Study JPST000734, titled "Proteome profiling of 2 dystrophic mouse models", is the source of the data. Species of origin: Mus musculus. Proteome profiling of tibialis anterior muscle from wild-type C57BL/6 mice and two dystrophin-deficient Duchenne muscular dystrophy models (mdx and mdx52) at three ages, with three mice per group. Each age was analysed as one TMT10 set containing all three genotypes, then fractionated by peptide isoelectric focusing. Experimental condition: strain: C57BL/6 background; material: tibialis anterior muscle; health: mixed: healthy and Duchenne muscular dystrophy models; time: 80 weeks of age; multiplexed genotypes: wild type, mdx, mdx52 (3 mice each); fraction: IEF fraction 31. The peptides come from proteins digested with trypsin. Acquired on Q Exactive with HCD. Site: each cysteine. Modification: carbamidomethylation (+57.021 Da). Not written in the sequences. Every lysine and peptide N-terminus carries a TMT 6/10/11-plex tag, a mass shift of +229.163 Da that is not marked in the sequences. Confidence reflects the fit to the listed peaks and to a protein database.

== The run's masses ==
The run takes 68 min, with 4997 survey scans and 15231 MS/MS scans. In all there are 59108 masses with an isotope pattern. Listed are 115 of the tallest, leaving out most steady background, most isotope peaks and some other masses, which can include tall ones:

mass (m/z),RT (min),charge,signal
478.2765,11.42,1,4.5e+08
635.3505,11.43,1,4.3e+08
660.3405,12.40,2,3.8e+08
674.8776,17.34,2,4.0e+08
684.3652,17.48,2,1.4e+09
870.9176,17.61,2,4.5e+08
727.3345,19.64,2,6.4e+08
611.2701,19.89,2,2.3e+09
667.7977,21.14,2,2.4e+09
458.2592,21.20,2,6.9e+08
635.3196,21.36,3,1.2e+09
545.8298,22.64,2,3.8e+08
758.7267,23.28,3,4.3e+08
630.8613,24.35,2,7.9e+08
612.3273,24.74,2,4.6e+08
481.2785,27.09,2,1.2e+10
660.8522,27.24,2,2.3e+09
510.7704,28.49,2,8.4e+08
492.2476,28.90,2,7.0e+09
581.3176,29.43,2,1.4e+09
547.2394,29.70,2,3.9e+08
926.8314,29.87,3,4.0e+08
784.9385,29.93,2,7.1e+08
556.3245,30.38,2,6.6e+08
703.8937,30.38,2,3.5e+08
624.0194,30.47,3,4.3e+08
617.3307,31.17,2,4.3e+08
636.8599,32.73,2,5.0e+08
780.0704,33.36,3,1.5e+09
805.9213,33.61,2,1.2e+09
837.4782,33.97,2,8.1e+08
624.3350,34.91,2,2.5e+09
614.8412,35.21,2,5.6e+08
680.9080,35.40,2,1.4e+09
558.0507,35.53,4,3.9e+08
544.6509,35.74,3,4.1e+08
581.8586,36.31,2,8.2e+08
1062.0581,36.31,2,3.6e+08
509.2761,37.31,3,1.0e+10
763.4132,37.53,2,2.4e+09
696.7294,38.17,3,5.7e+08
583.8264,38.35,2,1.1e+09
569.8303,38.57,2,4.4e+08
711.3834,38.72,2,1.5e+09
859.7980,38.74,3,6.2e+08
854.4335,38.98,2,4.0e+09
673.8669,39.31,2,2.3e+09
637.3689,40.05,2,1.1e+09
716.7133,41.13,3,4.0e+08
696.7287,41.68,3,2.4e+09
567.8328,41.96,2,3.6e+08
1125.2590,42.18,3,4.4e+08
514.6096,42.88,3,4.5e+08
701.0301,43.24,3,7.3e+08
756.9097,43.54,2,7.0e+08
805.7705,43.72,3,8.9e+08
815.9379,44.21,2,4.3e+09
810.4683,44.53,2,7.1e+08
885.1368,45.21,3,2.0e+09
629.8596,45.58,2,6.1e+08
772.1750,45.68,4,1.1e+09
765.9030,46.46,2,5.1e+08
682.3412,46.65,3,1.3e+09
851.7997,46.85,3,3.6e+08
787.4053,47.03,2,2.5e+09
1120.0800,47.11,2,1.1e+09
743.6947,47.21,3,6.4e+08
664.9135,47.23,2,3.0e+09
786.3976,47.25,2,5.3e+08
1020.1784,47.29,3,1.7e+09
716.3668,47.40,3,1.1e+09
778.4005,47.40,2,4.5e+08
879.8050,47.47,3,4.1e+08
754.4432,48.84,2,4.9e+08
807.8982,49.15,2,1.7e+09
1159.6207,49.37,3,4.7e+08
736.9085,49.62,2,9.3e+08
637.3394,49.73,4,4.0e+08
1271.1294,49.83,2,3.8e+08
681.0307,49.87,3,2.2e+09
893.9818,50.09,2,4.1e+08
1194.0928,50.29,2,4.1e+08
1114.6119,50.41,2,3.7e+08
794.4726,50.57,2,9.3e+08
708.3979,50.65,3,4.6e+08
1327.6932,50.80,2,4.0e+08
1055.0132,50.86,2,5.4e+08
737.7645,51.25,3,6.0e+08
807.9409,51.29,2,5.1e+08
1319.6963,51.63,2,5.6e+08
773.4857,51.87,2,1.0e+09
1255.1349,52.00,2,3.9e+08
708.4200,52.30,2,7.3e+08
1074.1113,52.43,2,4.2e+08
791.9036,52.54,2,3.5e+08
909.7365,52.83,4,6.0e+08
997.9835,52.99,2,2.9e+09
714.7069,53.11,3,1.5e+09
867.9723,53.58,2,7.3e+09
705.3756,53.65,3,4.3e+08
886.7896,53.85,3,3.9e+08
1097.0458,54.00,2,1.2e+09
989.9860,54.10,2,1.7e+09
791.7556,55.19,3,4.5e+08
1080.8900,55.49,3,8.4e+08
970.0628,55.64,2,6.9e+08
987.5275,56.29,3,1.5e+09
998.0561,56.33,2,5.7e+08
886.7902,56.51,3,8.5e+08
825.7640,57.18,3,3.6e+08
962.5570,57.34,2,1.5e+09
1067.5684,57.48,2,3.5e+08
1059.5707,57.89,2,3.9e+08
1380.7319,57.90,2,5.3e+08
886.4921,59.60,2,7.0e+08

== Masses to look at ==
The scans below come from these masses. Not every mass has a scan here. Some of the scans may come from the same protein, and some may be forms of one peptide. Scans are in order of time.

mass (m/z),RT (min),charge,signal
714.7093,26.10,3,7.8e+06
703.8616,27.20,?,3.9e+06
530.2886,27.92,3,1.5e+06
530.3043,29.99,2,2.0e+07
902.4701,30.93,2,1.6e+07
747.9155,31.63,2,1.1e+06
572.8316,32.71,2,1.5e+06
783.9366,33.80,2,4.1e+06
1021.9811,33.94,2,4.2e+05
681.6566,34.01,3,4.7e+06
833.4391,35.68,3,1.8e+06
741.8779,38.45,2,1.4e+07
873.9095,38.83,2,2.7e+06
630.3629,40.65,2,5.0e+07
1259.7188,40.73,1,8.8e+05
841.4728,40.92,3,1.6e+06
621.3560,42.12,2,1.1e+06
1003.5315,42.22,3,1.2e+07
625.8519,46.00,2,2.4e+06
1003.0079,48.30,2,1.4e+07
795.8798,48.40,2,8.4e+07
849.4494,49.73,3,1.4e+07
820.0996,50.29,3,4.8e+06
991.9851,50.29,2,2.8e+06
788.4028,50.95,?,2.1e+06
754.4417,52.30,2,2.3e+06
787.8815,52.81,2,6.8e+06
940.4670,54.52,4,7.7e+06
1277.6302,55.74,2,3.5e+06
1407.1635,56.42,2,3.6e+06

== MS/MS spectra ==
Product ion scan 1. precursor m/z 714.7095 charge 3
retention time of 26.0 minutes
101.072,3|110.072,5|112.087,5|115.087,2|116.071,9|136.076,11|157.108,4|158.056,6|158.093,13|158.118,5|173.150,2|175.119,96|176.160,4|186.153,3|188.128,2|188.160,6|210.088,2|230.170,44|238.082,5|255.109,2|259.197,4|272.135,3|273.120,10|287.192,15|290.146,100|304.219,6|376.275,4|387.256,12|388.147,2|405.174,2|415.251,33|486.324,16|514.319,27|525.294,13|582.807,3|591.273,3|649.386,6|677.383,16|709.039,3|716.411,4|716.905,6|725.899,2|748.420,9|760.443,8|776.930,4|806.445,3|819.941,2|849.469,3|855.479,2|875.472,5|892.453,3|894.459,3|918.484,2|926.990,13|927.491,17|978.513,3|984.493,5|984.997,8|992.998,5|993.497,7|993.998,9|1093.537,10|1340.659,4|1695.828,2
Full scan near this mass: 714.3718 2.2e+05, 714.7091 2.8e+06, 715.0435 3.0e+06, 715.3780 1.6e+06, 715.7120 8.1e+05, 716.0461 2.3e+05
Peak identities:
- Q immonium, 101.072
- R-NH3 immonium, 112.087
- Y immonium, 136.076
- y1-H2O, 157.108
- y1-NH3, 158.093
- y1, 175.119
- whole tag, 230.170
- a1, 259.197
- y2-H2O, 272.135
- y2-NH3, 273.120
- b1, 287.192
- y2, 290.146
- a2, 387.256
- y3-NH3, 388.147
- y3, 405.174
- b2, 415.251
- a3, 486.324
- b3, 514.319
- y7(2+), 525.294
- y8(2+), 582.807
- y5, 591.273
- a4, 649.386
- b4, 677.383
- precursor-NH3(3+), 709.039
- b9(2+), 725.899
- b5, 748.420
- b11(2+), 819.941
- b6, 849.469
- b13-NH3(2+), 918.484
- b13(2+), 926.990
- b13(2+) M+1, 927.491
- b7, 978.513
- b8, 1093.537
Peptide: GQVYATEDKTSVDDR, 99%

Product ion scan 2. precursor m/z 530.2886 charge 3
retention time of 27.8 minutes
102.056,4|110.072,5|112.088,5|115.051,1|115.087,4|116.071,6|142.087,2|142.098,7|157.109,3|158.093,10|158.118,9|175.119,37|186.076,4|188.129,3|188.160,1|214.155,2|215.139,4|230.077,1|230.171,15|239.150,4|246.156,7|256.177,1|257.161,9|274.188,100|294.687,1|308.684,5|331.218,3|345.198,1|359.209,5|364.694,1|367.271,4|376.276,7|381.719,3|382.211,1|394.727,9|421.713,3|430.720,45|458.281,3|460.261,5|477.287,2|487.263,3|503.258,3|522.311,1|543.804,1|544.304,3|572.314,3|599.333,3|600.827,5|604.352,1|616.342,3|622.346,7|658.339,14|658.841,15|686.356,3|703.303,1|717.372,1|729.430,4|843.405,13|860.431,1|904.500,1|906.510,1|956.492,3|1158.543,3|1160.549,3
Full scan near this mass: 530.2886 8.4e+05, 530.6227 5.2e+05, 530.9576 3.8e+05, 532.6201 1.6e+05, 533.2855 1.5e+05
Peak identities:
- E immonium, 102.056
- R-NH3 immonium, 112.088
- int(GG), 115.051
- y1-H2O, 157.109
- y1-NH3, 158.093
- y1, 175.119
- int(GGD), 230.077
- whole tag, 230.171
- y2-H2O, 256.177
- y2-NH3, 257.161
- y2, 274.188
- b3(2+), 308.684
- b1, 331.218
- b4-NH3(2+), 364.694
- b5-H2O(2+), 421.713
- b5(2+), 430.720
- b2, 460.261
- b6(2+), 487.263
- y5, 503.258
- b7(2+), 543.804
- b8(2+), 572.314
- b3-NH3, 599.333
- b9(2+), 600.827
- y6, 616.342
- b10(2+), 658.339
- b10(2+) M+1, 658.841
- y7, 729.430
- b5-NH3, 843.405
- b5, 860.431
- b6-NH3, 956.492
Peptide: TEREDILGGDVR, 99%

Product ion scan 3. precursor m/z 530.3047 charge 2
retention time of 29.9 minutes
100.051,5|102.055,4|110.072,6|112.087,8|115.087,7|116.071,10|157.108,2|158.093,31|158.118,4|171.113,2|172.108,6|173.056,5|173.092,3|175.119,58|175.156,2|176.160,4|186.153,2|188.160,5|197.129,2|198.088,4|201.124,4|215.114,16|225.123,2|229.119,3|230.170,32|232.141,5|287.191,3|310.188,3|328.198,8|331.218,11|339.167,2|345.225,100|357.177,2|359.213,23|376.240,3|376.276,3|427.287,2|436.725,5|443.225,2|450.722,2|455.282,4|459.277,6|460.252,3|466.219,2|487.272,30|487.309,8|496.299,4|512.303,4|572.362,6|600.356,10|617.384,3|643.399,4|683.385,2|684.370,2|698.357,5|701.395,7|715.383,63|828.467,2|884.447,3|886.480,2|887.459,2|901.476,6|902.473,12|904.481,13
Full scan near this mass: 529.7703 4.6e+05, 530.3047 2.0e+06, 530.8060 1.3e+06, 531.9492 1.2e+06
Peak identities:
- E immonium, 102.055
- R-NH3 immonium, 112.087
- y1-H2O, 157.108
- y1-NH3, 158.093
- int(LG), 171.113
- y1, 175.119
- int(LD-CO), 201.124
- y2-NH3, 215.114
- int(LD), 229.119
- whole tag, 230.170
- y2, 232.141
- y3-NH3, 328.198
- a1, 331.218
- y3, 345.225
- int(QLD), 357.177
- b1, 359.213
- y4-NH3, 443.225
- a2, 459.277
- y4, 460.252
- b2, 487.272
- a3, 572.362
- b3, 600.356
- y6-H2O, 683.385
- y6-NH3, 684.370
- b4-NH3, 698.357
- y6, 701.395
- b4, 715.383
- b5, 828.467
Peptide: EQLDLGR, 99%

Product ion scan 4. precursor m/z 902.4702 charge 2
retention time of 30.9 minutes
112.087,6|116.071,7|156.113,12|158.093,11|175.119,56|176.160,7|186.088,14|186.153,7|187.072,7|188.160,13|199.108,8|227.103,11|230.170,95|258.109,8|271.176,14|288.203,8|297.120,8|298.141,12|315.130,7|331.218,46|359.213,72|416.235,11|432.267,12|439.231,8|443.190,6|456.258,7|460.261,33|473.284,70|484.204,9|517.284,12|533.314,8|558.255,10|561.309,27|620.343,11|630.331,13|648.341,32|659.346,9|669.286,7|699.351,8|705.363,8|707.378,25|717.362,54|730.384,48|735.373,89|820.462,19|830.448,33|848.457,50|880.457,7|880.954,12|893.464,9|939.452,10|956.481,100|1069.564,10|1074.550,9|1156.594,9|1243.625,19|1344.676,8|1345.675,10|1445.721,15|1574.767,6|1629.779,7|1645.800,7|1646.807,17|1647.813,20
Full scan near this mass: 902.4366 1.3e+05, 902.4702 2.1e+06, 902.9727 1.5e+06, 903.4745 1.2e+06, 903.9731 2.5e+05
Peak identities:
- R-NH3 immonium, 112.087
- y1-NH3, 158.093
- y1, 175.119
- int(GQ), 186.088
- int(GE), 187.072
- int(PE-CO), 199.108
- int(PE), 227.103
- whole tag, 230.170
- int(EAG), 258.109
- y2-NH3, 271.176
- y2, 288.203
- int(EGQ-H2O), 297.120
- int(PEA), 298.141
- int(EGQ), 315.130
- a1, 331.218
- b1, 359.213
- a2, 432.267
- y4-NH3, 456.258
- b2, 460.261
- y4, 473.284
- int(PEAGE), 484.204
- a3, 533.314
- b3, 561.309
- a4, 620.343
- b4-H2O, 630.331
- b4, 648.341
- y6, 659.346
- a5, 707.378
- b5-H2O, 717.362
- y7, 730.384
- b5, 735.373
- a6, 820.462
- b6-H2O, 830.448
- b6, 848.457
- precursor-H2O(2+), 893.464
- y9-NH3, 939.452
- y9, 956.481
- y10, 1069.564
- b8, 1074.550
- y11, 1156.594
- y12, 1243.625
- y13, 1344.676
- y13 M+1, 1345.675
- y14, 1445.721
Peptide: ETTSSIPEAGEGQIR, 99%

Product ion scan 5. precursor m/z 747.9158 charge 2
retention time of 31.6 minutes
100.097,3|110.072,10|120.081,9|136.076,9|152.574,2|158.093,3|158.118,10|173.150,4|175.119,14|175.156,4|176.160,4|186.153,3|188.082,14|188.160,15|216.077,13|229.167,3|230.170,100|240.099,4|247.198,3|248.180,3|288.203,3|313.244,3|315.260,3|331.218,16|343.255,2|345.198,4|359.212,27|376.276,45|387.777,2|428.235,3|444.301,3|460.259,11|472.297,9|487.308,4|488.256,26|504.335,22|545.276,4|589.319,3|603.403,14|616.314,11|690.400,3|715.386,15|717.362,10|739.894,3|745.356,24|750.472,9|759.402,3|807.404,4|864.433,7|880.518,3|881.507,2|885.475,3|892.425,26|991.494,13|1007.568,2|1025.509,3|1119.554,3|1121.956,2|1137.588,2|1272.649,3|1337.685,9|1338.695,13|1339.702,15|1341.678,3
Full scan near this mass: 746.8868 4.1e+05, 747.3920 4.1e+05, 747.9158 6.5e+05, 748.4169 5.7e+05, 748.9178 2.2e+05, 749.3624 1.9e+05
Peak identities:
- F immonium, 120.081
- whole tag, 230.170
- a1, 331.218
- b1, 359.212
- y1, 376.276
- a2, 460.259
- y2-NH3, 487.308
- b2, 488.256
- y2, 504.335
- y3, 603.403
- b3, 616.314
- a4, 717.362
- b4, 745.356
- y4, 750.472
- a5, 864.433
- b5, 892.425
- b6, 991.494
- y6, 1007.568
- b7, 1119.554
Peptide: EEQEFVQK, 99%

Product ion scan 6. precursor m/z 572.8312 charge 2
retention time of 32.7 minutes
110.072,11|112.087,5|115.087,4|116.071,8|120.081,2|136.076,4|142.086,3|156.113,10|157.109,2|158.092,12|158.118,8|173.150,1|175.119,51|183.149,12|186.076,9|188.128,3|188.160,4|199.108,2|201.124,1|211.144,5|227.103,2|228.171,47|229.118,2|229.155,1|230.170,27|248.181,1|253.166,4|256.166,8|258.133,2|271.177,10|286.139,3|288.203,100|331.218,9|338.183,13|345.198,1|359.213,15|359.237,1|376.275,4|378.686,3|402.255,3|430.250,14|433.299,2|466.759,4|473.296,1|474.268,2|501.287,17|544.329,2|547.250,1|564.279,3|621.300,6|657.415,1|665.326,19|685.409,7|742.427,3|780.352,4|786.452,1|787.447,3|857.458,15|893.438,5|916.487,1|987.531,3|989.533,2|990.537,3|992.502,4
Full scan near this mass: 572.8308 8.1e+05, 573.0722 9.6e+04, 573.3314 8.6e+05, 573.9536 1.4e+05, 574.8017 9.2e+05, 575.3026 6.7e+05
Peak identities:
- R-NH3 immonium, 112.087
- y1-H2O, 157.109
- y1-NH3, 158.092
- y1, 175.119
- int(DI-CO), 201.124
- int(DI), 229.118
- whole tag, 230.170
- int(AAL), 256.166
- y2-NH3, 271.177
- int(LGD), 286.139
- y2, 288.203
- a1, 331.218
- b1, 359.213
- a2, 402.255
- b2, 430.250
- a3, 473.296
- b3, 501.287
- a5, 657.415
- b5, 685.409
- b6, 742.427
- y8, 786.452
- b7, 857.458
Peptide: EAAALGDIR, 99%

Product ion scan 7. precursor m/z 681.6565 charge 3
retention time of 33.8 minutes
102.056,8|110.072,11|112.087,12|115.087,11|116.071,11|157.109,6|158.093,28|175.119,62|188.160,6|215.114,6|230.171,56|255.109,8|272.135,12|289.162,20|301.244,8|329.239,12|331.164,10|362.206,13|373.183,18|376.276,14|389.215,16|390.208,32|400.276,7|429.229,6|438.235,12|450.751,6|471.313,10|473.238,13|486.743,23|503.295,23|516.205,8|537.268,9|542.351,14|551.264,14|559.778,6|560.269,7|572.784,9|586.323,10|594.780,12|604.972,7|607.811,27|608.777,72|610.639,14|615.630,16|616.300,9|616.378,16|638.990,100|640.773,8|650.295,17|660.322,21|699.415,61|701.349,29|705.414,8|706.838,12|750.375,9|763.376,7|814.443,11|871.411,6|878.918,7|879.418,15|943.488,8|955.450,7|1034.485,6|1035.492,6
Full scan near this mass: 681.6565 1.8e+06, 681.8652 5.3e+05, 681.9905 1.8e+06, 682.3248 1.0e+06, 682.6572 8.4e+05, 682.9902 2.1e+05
Peak identities:
- E immonium, 102.056
- R-NH3 immonium, 112.087
- y1-H2O, 157.109
- y1-NH3, 158.093
- y1, 175.119
- y2-NH3, 215.114
- whole tag, 230.171
- y3-NH3, 272.135
- y3, 289.162
- a1, 362.206
- y4-NH3, 373.183
- b2-CH4SO, 473.238
- y5, 503.295
- int(DRDE), 516.205
- b3-CH4SO, 586.323
- y6, 616.378
- b8(2+), 640.773
- precursor-CH4SO(3+), 660.322
- y7-CH4SO, 699.415
- b4-CH4SO, 701.349
- y8-CH4SO, 814.443
- y9-CH4SO, 943.488
Peptide: CM[+15.9949]LDRDEDM[+15.9949]LITGGR, 90%

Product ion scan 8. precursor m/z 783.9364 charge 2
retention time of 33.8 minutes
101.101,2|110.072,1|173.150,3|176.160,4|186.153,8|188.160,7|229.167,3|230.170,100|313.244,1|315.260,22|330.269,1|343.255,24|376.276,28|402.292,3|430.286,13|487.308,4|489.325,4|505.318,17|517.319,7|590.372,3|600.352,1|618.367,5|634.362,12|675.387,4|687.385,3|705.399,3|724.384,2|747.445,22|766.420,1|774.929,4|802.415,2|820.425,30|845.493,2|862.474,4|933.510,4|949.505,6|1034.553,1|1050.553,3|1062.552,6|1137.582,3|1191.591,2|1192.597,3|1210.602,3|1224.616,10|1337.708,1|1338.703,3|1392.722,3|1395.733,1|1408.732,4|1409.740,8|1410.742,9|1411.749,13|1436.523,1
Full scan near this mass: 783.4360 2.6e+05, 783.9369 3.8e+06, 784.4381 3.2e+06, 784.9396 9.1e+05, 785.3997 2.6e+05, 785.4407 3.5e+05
Peak identities:
- whole tag, 230.170
- a1, 315.260
- b1, 343.255
- y1, 376.276
- a2, 402.292
- b2, 430.286
- y2-H2O, 487.308
- a3, 489.325
- y2, 505.318
- b3, 517.319
- a4, 590.372
- b4-H2O, 600.352
- b4, 618.367
- y3, 634.362
- b5-H2O, 687.385
- b5, 705.399
- y4, 747.445
- precursor-H2O(2+), 774.929
- b6-H2O, 802.415
- b6, 820.425
- y5, 862.474
- b7, 933.510
- y6, 949.505
- a8, 1034.553
- y7, 1050.553
- b8, 1062.552
- y8, 1137.582
- b9, 1191.591
- b9 M+1, 1192.597
- y9, 1224.616
Peptide: LSSTSDIEEK, 99%

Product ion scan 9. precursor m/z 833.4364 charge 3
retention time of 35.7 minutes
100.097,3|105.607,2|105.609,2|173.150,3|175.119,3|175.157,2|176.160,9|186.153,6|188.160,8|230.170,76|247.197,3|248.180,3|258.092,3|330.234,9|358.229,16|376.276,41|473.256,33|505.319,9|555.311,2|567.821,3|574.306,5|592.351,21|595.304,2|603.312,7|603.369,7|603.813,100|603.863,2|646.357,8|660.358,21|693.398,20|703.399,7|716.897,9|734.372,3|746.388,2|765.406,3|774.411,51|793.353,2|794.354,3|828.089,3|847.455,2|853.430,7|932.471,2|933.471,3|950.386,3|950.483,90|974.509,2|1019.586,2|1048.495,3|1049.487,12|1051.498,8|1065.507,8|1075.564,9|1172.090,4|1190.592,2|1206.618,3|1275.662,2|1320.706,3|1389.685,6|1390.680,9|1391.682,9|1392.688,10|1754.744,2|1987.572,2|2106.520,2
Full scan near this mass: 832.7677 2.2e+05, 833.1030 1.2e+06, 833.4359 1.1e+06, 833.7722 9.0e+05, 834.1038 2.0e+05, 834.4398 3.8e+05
Peak identities:
- whole tag, 230.170
- int(PC), 258.092
- a1, 330.234
- b1, 358.229
- y1, 376.276
- b2, 473.256
- y2, 505.319
- b3, 574.306
- y3, 592.351
- b6-NH3(2+), 595.304
- b6(2+), 603.813
- b7(2+), 660.358
- y4, 693.398
- b8(2+), 716.897
- int(DTCK), 734.372
- b9-H2O(2+), 765.406
- b9(2+), 774.411
- y5, 853.430
- y6-H2O, 932.471
- y6-H2O M+1, 933.471
- y6, 950.483
- y7, 1065.507
- b6, 1206.618
- y10-NH3, 1389.685
- y10-NH3 M+1, 1390.680
- y10-NH3 M+2, 1391.682
- y10-NH3 M+3, 1392.688
Peptide: QDTCKDLIDPCTSEK with an M+1 precursor, 99%

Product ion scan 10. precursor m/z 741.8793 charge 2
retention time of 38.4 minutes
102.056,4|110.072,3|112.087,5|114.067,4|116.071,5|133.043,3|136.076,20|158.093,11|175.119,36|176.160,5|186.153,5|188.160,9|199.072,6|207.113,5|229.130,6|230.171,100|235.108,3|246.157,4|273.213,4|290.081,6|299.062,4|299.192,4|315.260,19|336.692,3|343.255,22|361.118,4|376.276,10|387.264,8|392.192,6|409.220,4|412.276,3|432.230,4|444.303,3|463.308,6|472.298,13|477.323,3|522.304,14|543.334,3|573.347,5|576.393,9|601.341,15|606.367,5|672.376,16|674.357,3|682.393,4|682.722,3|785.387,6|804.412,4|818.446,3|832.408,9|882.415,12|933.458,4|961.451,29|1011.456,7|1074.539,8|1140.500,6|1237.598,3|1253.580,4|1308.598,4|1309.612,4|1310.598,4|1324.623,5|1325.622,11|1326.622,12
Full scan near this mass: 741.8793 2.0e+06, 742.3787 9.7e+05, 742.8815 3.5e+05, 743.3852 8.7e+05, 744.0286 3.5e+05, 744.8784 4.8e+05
Peak identities:
- E immonium, 102.056
- R-NH3 immonium, 112.087
- C(cam) immonium, 133.043
- Y immonium, 136.076
- y1-NH3, 158.093
- y1, 175.119
- int(YA-CO), 207.113
- y2-NH3, 229.130
- whole tag, 230.171
- int(YA), 235.108
- y2, 246.157
- int(CE), 290.081
- a1, 315.260
- b1, 343.255
- int(EAC), 361.118
- y3-NH3, 392.192
- y3, 409.220
- a2, 444.303
- b2, 472.298
- y4, 522.304
- a3, 573.347
- b3, 601.341
- b4, 672.376
- a5, 804.412
- b5, 832.408
- y7, 882.415
- a6, 933.458
- b6, 961.451
- y8, 1011.456
- b7, 1074.539
- y9, 1140.500
- b8, 1237.598
Peptide: IEEACEIYAR, 99%

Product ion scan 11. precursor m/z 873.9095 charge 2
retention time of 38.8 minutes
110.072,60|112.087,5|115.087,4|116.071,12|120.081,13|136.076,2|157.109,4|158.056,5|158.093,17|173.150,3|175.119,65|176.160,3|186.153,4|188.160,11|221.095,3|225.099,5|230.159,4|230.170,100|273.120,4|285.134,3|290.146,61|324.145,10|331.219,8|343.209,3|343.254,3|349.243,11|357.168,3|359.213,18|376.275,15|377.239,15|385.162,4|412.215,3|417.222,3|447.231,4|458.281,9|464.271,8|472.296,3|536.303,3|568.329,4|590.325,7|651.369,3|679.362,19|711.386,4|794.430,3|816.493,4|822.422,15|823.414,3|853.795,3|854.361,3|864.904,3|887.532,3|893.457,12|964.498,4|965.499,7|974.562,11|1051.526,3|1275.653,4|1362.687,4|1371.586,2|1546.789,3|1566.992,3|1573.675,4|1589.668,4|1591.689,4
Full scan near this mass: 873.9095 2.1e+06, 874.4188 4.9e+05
Peak identities:
- R-NH3 immonium, 112.087
- F immonium, 120.081
- y1-H2O, 157.109
- y1-NH3, 158.093
- y1, 175.119
- whole tag, 230.170
- y2-NH3, 273.120
- y2, 290.146
- a1, 349.243
- b1, 377.239
- b2, 464.271
- a4, 651.369
- b4, 679.362
- a5, 794.430
- b5, 822.422
- y8, 854.361
- precursor-H2O(2+), 864.904
- b6, 893.457
- b7, 964.498
- b8, 1051.526
Peptide: FSSQE[+14.0157]AASSFGDDR, 90%

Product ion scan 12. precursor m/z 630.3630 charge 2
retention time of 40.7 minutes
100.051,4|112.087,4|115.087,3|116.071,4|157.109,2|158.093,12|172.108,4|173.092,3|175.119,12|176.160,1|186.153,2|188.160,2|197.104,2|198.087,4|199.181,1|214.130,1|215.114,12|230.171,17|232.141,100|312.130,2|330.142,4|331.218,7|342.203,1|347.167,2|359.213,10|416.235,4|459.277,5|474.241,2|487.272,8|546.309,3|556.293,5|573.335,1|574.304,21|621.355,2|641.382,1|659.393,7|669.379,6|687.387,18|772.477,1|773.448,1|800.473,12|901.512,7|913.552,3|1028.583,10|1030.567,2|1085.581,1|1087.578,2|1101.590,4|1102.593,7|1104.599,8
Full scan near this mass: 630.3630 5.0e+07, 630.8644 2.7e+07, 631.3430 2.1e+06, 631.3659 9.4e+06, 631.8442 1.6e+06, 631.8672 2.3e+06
Peak identities:
- R-NH3 immonium, 112.087
- y1-H2O, 157.109
- y1-NH3, 158.093
- y1, 175.119
- y2-H2O, 214.130
- y2-NH3, 215.114
- whole tag, 230.171
- y2, 232.141
- y3-NH3, 330.142
- a1, 331.218
- int(LLD), 342.203
- y3, 347.167
- b1, 359.213
- b2, 416.235
- a3, 459.277
- b3, 487.272
- a4, 546.309
- b4-H2O, 556.293
- y5, 573.335
- b4, 574.304
- precursor-H2O(2+), 621.355
- a5, 659.393
- b5-H2O, 669.379
- b5, 687.387
- a6, 772.477
- y7, 773.448
- b6, 800.473
- y9, 901.512
- b7, 913.552
- b8, 1028.583
Peptide: EGASILLDGR, 99%

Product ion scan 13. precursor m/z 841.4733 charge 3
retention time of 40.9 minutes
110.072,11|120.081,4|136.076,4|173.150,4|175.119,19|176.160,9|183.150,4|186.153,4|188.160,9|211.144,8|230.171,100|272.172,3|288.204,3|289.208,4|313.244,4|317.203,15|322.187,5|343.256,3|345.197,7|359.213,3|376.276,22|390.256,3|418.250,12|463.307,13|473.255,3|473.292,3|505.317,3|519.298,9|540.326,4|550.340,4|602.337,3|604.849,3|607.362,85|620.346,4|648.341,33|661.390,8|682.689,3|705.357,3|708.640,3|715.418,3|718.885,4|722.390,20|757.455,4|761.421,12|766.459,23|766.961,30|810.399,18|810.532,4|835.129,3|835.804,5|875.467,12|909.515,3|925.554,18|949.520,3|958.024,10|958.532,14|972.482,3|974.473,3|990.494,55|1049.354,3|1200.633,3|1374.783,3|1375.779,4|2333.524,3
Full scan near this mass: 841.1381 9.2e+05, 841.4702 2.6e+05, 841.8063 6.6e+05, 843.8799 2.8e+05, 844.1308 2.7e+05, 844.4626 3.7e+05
Peak identities:
- int(PL-CO), 183.150
- int(PL), 211.144
- whole tag, 230.171
- a1, 289.208
- b1, 317.203
- y1, 376.276
- a2, 390.256
- b2, 418.250
- y2, 463.307
- int(KN[+0.9840]), 473.292
- b3, 519.298
- y6(2+), 540.326
- y3, 550.340
- int(EKN[+0.9840]), 602.337
- y7(2+), 604.849
- y4, 607.362
- a4, 620.346
- b4, 648.341
- y8(2+), 661.390
- y5-NH3, 705.357
- int(IEKN[+0.9840]), 715.418
- y5, 722.390
- y10-H2O(2+), 757.455
- b5, 761.421
- y10(2+), 766.459
- y10(2+) M+1, 766.961
- int(PLIEK), 810.532
- precursor-H2O(3+), 835.129
- b6, 875.467
- int(PLIEKN[+0.9840]), 925.554
- b13-NH3(2+), 949.520
- b13(2+), 958.024
- b13(2+) M+1, 958.532
- b7-H2O, 972.482
- b7, 990.494
- b9, 1200.633
Peptide: STTELNDPLIEKN[+0.9840]GSSK with an M+1 precursor, 90%

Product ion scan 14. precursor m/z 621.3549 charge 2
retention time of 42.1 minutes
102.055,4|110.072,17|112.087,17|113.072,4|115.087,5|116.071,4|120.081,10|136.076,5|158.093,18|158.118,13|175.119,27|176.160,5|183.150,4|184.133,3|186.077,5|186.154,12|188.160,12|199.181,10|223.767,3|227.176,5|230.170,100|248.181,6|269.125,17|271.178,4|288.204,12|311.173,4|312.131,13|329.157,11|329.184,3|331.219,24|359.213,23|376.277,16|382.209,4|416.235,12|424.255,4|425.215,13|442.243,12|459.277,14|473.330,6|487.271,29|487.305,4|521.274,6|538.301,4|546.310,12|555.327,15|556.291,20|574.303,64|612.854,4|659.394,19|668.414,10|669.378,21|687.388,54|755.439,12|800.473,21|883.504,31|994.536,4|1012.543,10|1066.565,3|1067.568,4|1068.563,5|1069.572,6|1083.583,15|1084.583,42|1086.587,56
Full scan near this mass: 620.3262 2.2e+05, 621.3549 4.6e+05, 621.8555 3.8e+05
Compared with scan 12, this peptide measures about 18.02 Da lighter. The peaks in common include scan 12's b1, b2, b3, b4, b5, b6 and y1. Moved by the same mass: that scan's y3 to 329.157, y5 to 555.327, y7 to 755.439, y9 to 883.504.
Peak identities:
- E immonium, 102.055
- R-NH3 immonium, 112.087
- y1-NH3, 158.093
- y1, 175.119
- int(IL-CO), 199.181
- int(IL), 227.176
- whole tag, 230.170
- y3-NH3, 312.131
- y3, 329.157
- int(GASI), 329.184
- a1, 331.219
- b1, 359.213
- b2, 416.235
- y4-NH3, 425.215
- y4, 442.243
- a3, 459.277
- b3, 487.271
- y5-NH3, 538.301
- a4, 546.310
- y5, 555.327
- b4-H2O, 556.291
- b4, 574.303
- a5, 659.394
- y6, 668.414
- b5-H2O, 669.378
- b5, 687.388
- y7, 755.439
- b6, 800.473
- y9, 883.504
Peptide: EGASILLD[-18.0106]GR, 85%

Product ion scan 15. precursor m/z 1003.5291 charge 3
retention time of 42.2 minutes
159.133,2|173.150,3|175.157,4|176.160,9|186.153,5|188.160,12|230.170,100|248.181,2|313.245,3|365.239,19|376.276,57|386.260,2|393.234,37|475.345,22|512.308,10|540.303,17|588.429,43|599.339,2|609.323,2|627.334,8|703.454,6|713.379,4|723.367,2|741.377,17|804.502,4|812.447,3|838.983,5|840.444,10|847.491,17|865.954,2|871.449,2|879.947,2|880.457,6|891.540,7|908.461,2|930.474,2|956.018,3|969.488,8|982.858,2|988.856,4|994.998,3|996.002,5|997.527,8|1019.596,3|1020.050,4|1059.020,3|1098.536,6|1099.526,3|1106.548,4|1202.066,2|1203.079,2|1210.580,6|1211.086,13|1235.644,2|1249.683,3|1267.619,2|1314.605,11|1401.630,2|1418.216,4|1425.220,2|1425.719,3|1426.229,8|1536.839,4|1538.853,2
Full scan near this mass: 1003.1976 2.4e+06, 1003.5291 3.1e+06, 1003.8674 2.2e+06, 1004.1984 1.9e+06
Peak identities:
- whole tag, 230.170
- a1, 365.239
- y1, 376.276
- b1, 393.234
- y2, 475.345
- a2, 512.308
- b2, 540.303
- y3, 588.429
- a3, 599.339
- b3-H2O, 609.323
- b3, 627.334
- y4, 703.454
- a4, 713.379
- b4-H2O, 723.367
- b4, 741.377
- y5, 804.502
- a5, 812.447
- y11-NH3(2+), 838.983
- b5, 840.444
- y11(2+), 847.491
- b11(2+), 879.947
- b11(2+) M+1, 880.457
- y6, 891.540
- b12(2+), 930.474
- b6, 969.488
- b13(2+), 994.998
- precursor-NH3(3+), 997.527
- y7, 1019.596
- y14(2+), 1020.050
- b14(2+), 1059.020
- b7, 1098.536
- b17-NH3(2+), 1202.066
- b17(2+), 1210.580
- b17(2+) M+1, 1211.086
- y9, 1249.683
- b9, 1314.605
- b10, 1401.630
Peptide: YFSNVEETDSKTEQSTDIVK with an M+1 precursor, 99%

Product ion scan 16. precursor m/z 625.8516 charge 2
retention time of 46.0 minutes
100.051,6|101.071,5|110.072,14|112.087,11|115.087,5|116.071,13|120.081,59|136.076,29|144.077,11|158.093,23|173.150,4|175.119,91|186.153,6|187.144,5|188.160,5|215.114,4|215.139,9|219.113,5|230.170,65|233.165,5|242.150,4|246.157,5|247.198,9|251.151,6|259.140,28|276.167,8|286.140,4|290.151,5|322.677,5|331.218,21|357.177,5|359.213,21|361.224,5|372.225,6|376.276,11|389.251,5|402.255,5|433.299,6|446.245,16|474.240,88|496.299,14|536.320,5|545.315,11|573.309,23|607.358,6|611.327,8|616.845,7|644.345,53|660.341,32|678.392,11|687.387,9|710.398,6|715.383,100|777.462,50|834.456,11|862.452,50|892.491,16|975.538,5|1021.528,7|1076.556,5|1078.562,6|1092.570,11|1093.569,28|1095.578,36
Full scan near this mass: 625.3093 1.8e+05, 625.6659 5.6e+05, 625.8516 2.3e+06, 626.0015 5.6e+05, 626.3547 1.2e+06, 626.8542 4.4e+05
Peak identities:
- R-NH3 immonium, 112.087
- F immonium, 120.081
- y1-NH3, 158.093
- y1, 175.119
- int(IT-CO), 187.144
- int(IT), 215.139
- int(AF), 219.113
- whole tag, 230.170
- int(VAA), 242.150
- y2-NH3, 259.140
- y2, 276.167
- int(DVA), 286.140
- int(AAF), 290.151
- a1, 331.218
- int(DVAA), 357.177
- b1, 359.213
- y3-NH3, 372.225
- y3, 389.251
- a2, 446.245
- b2, 474.240
- y4, 536.320
- a3, 545.315
- b3, 573.309
- y5, 607.358
- precursor-H2O(2+), 616.845
- b4, 644.345
- y6, 678.392
- a5, 687.387
- b5, 715.383
- y7, 777.462
- a6, 834.456
- b6, 862.452
- y8, 892.491
- b7, 975.538
Peptide: EDVAAFITR, 99%

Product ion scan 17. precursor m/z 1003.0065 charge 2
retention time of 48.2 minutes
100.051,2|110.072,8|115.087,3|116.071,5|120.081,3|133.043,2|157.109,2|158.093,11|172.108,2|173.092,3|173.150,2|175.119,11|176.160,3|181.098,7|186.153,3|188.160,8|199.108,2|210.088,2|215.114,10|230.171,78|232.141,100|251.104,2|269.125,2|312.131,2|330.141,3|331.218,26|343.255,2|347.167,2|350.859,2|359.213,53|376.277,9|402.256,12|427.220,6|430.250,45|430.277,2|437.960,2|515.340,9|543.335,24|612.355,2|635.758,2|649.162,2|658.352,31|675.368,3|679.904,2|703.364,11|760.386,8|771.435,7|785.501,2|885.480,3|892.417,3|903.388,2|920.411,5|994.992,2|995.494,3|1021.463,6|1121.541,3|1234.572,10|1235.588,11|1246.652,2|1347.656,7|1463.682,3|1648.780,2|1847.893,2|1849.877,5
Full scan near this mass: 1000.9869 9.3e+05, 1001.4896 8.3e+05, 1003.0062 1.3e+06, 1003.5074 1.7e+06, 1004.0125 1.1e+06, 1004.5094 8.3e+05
Peak identities:
- C(cam) immonium, 133.043
- y1-H2O, 157.109
- y1-NH3, 158.093
- y1, 175.119
- int(PT-H2O), 181.098
- int(PT), 199.108
- y2-NH3, 215.114
- whole tag, 230.171
- y2, 232.141
- y3-NH3, 330.141
- a1, 331.218
- y3, 347.167
- b1, 359.213
- a2, 402.256
- int(PTID), 427.220
- b2, 430.250
- a3, 515.340
- b3, 543.335
- y6, 658.352
- a4, 675.368
- b4, 703.364
- b5, 760.386
- y7, 771.435
- y8, 885.480
- a6, 892.417
- b6, 920.411
- b7, 1021.463
- b9, 1234.572
- b10, 1347.656
Peptide: EALCGCTVNIPTIDGR, 99%

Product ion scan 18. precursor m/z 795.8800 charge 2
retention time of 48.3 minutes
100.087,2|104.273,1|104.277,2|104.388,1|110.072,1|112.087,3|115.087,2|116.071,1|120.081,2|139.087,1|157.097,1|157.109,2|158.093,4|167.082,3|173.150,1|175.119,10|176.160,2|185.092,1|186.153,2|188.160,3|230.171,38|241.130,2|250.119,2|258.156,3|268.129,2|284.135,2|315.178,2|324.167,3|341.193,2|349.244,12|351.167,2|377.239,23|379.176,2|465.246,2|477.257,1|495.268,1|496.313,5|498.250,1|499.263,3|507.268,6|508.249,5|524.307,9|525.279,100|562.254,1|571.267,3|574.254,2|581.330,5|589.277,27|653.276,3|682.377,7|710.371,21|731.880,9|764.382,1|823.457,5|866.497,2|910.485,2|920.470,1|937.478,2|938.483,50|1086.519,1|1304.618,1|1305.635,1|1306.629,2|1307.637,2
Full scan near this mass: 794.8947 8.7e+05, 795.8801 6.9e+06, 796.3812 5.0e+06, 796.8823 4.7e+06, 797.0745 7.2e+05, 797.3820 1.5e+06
Peak identities:
- R-NH3 immonium, 112.087
- F immonium, 120.081
- y1-H2O, 157.109
- y1-NH3, 158.093
- y1, 175.119
- whole tag, 230.171
- y2-CH4SO, 258.156
- a1, 349.244
- b1, 377.239
- a2, 496.313
- b2, 524.307
- b3, 581.330
- y5-CH4SO, 589.277
- y5, 653.276
- a4, 682.377
- b4, 710.371
- b5, 823.457
- a6, 910.485
- b6-H2O, 920.470
- b6, 938.483
Peptide: FFGEIDPSM[+15.9949]M[+15.9949]R, 99%

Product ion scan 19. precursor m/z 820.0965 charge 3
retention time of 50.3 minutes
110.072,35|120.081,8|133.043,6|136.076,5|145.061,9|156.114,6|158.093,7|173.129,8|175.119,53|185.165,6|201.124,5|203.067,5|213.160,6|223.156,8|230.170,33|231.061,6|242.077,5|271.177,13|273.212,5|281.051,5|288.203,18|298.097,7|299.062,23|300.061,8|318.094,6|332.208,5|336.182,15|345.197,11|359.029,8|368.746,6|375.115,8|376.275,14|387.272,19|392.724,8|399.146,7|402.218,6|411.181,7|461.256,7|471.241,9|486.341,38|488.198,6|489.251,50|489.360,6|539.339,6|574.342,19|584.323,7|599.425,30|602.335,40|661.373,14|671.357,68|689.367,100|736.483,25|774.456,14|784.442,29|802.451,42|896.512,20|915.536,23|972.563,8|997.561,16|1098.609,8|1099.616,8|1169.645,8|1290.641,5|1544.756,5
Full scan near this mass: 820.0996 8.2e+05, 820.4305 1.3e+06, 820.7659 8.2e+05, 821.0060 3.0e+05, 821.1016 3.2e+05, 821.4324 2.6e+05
Peak identities:
- H immonium, 110.072
- C(cam) immonium, 133.043
- int(GS), 145.061
- y1-NH3, 158.093
- int(SI-CO), 173.129
- y1, 175.119
- int(IV-CO), 185.165
- int(SI), 201.124
- int(SD), 203.067
- int(IV), 213.160
- whole tag, 230.170
- int(DD), 231.061
- y2-NH3, 271.177
- y2, 288.203
- int(CH), 298.097
- int(SDD), 318.094
- b1, 345.197
- y6(2+), 368.746
- int(GSDD), 375.115
- y3, 387.272
- int(TCH), 399.146
- b2, 402.218
- int(CHI), 411.181
- a3, 461.256
- b3-H2O, 471.241
- y4, 486.341
- b3, 489.251
- a4, 574.342
- b4-H2O, 584.323
- y5, 599.425
- b4, 602.335
- a5, 661.373
- b5-H2O, 671.357
- b5, 689.367
- y6, 736.483
- a6, 774.456
- b6-H2O, 784.442
- b6, 802.451
- y7, 896.512
- b7, 915.536
- b8, 972.563
- y8, 997.561
- y9, 1098.609
- y9 M+1, 1099.616
- y10, 1169.645
- b14-H2O, 1544.756
Peptide: DGSISILGSDDATTCHIVVLR, 99%

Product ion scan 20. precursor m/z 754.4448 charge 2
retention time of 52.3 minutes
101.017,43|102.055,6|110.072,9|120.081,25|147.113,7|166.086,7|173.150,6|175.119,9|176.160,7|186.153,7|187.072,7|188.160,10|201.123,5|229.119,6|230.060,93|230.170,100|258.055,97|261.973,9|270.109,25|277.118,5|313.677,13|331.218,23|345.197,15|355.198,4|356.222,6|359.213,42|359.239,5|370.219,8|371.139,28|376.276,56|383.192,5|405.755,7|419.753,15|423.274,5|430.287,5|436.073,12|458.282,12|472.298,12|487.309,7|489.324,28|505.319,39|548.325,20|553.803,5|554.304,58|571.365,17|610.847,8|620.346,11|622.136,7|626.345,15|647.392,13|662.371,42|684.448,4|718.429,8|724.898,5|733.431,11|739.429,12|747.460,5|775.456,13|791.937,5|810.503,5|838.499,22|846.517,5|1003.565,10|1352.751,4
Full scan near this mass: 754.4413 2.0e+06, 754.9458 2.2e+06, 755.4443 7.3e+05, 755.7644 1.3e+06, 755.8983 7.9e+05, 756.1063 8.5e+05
Peak identities:
- E immonium, 102.055
- whole tag, 230.170
- a1, 331.218
- b1, 359.213
- y1, 376.276
- b2, 472.298
- y2-H2O, 487.309
- y2, 505.319
- y3, 620.346
- b3, 662.371
- y4, 733.431
- a4, 747.460
- b4, 775.456
- y5, 846.517
- b6, 1003.565
Peptide: ELW[+3.9949]IIDEK, 90%

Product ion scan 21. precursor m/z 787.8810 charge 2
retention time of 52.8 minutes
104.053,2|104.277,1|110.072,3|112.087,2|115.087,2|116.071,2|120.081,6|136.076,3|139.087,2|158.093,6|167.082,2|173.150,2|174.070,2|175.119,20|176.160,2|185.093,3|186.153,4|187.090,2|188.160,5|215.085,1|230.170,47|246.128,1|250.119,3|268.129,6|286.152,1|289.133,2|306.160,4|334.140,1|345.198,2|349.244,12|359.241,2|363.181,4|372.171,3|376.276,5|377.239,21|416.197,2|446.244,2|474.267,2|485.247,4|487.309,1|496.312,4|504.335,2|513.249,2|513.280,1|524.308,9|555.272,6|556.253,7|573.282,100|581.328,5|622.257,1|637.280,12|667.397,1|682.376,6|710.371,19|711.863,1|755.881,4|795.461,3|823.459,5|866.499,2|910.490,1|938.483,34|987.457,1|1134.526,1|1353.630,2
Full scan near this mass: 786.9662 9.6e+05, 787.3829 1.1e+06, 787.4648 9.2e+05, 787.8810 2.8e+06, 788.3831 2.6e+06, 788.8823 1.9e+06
Relative to scan 18, this peptide measures about 16.00 Da lighter. The peaks in common include that scan's b1, b2, b3, b4, b5, b6 and y1. Shifted by that mass: scan 18's y5 to 637.280.
Peak identities:
- M immonium, 104.053
- R-NH3 immonium, 112.087
- F immonium, 120.081
- y1-NH3, 158.093
- y1, 175.119
- whole tag, 230.170
- y2-NH3, 289.133
- y2, 306.160
- int(FGE), 334.140
- a1, 349.244
- b1, 377.239
- a2, 496.312
- b2, 524.308
- y5-CH4SO, 573.282
- b3, 581.328
- y5, 637.280
- a4, 682.376
- b4, 710.371
- precursor-CH4SO(2+), 755.881
- a5, 795.461
- b5, 823.459
- a6, 910.490
- b6, 938.483
- y9-CH4SO, 987.457
- y10-CH4SO, 1134.526
Peptide: FFGEIDPSM[+15.9949]MR, 98%

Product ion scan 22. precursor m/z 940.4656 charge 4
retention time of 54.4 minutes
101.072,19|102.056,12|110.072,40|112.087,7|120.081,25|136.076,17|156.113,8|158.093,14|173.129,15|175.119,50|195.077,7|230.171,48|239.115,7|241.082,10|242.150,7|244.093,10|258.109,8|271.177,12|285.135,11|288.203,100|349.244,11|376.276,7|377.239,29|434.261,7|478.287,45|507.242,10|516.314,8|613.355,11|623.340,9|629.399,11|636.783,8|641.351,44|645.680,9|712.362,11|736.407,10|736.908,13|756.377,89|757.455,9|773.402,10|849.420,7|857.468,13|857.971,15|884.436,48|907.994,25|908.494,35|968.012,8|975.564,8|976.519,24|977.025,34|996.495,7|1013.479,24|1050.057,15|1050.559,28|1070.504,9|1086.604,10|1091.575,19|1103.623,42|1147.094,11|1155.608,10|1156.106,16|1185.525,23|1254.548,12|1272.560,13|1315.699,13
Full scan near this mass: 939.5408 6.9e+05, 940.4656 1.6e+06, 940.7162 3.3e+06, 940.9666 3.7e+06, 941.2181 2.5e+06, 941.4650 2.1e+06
Peak identities:
- Q immonium, 101.072
- E immonium, 102.056
- H immonium, 110.072
- R-NH3 immonium, 112.087
- F immonium, 120.081
- Y immonium, 136.076
- y1-NH3, 158.093
- y1, 175.119
- whole tag, 230.171
- int(HT), 239.115
- int(LQ), 242.150
- int(DQ), 244.093
- int(QE), 258.109
- y2-NH3, 271.177
- int(FH), 285.135
- y2, 288.203
- a1, 349.244
- b1, 377.239
- b2, 478.287
- y4, 516.314
- a3, 613.355
- b3-H2O, 623.340
- y5, 629.399
- b3, 641.351
- y12(2+), 736.407
- y12(2+) M+1, 736.908
- b4, 756.377
- y6, 757.455
- y14(2+), 857.468
- y14(2+) M+1, 857.971
- b5, 884.436
- y15(2+), 907.994
- y15(2+) M+1, 908.494
- y16-NH3(2+), 968.012
- y8, 975.564
- y16(2+), 976.519
- y16(2+) M+1, 977.025
- b6, 1013.479
- y17(2+), 1050.057
- y17(2+) M+1, 1050.559
- b7, 1070.504
- y9-NH3, 1086.604
- y9, 1103.623
- b8, 1185.525
- b9-H2O, 1254.548
- b9, 1272.560
- y11, 1315.699
Peptide: FTYDQEGDSLQM[+15.9949]FHTLERPDQAFQIVELR, 99%

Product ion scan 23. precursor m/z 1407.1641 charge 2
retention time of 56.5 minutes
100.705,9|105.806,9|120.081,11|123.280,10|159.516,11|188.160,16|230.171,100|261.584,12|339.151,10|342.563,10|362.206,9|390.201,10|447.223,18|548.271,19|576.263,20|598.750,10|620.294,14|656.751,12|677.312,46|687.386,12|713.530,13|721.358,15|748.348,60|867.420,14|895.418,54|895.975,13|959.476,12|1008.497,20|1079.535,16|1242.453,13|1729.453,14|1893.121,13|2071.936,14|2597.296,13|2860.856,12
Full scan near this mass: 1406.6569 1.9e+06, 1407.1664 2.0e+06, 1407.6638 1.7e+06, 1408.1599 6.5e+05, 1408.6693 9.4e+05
Peak identities:
- F immonium, 120.081
- whole tag, 230.171
- a1, 362.206
- b1, 390.201
- b2, 447.223
- a3, 548.271
- b3, 576.263
- y4, 620.294
- b4, 677.312
- b5, 748.348
- a6, 867.420
- b6, 895.418
- y7, 959.476
- b7, 1008.497
- b8, 1079.535
Peptide: CGETAFIAPQCEM[+15.9949]IPIEWVCR with an M+1 precursor, 85%; alternatively CGETAFIAP[+15.9949]QCEMIPIEWVCR with an M+1 precursor, 10%
The fragments leave the site open.

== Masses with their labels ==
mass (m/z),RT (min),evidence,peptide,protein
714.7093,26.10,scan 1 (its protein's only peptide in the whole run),GQVYATEDKTSVDDR,Popdc1 (rests on one peptide)
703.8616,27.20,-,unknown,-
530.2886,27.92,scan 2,TEREDILGGDVR,Xirp2
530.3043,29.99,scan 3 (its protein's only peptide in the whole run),EQLDLGR,Lmo7 (rests on one peptide)
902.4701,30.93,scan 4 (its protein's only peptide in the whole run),ETTSSIPEAGEGQIR,Isca2 (rests on one peptide)
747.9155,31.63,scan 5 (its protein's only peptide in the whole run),EEQEFVQK,Slk (or a close relative) (rests on one peptide)
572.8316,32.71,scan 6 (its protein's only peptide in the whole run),EAAALGDIR,Ankrd40 (rests on one peptide)
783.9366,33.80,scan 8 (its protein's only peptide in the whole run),LSSTSDIEEK,Ppp1r12b (rests on one peptide)
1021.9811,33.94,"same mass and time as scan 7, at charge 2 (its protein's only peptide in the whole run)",CM[+15.9949]LDRDEDM[+15.9949]LITGGR,Xdh (rests on one peptide)
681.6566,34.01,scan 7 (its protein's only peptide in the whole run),CM[+15.9949]LDRDEDM[+15.9949]LITGGR,Xdh (rests on one peptide)
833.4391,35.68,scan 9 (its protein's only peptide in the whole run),QDTCKDLIDPCTSEK with an M+1 precursor,Dst (rests on one peptide)
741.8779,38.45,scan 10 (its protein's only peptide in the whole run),IEEACEIYAR,Napa (rests on one peptide)
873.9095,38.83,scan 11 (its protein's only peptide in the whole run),FSSQE[+14.0157]AASSFGDDR,Pcca (rests on one peptide)
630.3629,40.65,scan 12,EGASILLDGR,Aldh6a1
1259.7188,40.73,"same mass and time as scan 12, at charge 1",EGASILLDGR,Aldh6a1
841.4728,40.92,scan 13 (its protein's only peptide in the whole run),STTELNDPLIEKN[+0.9840]GSSK with an M+1 precursor,Lmo7 (rests on one peptide)
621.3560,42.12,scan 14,EGASILLD[-18.0106]GR,Aldh6a1
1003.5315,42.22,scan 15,YFSNVEETDSKTEQSTDIVK with an M+1 precursor,Xirp2
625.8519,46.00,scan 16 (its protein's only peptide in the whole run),EDVAAFITR,Gpt2 (rests on one peptide)
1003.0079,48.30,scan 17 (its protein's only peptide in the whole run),EALCGCTVNIPTIDGR,Dnajb5 (rests on one peptide)
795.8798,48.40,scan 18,FFGEIDPSM[+15.9949]M[+15.9949]R,Cacna2d1
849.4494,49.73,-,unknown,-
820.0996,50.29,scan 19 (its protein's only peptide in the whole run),DGSISILGSDDATTCHIVVLR,Ntan1 (rests on one peptide)
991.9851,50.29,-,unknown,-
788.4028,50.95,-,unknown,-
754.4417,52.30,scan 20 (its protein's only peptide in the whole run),ELW[+3.9949]IIDEK,Etfdh (rests on one peptide)
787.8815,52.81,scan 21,FFGEIDPSM[+15.9949]MR,Cacna2d1
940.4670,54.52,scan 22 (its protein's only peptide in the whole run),FTYDQEGDSLQM[+15.9949]FHTLERPDQAFQIVELR,Sun1 (rests on one peptide)
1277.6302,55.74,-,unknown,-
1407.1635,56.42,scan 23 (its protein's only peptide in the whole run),CGETAFIAPQCEM[+15.9949]IPIEWVCR with an M+1 precursor (site uncertain),Paics (rests on one peptide)

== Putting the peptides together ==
- Scans 2 and 15: 2 peptides of Xin actin-binding repeat-containing protein 2 (Xirp2, Q4U4S6). These scans cover residues 841-860 and 1474-1485 of its 3784 residues.
- Scans 3 and 13: 2 peptides of LIM domain only 7 (Lmo7, A0AAQ4VMW3). These scans cover residues 944-950 and 1460-1476 of its 1713 residues.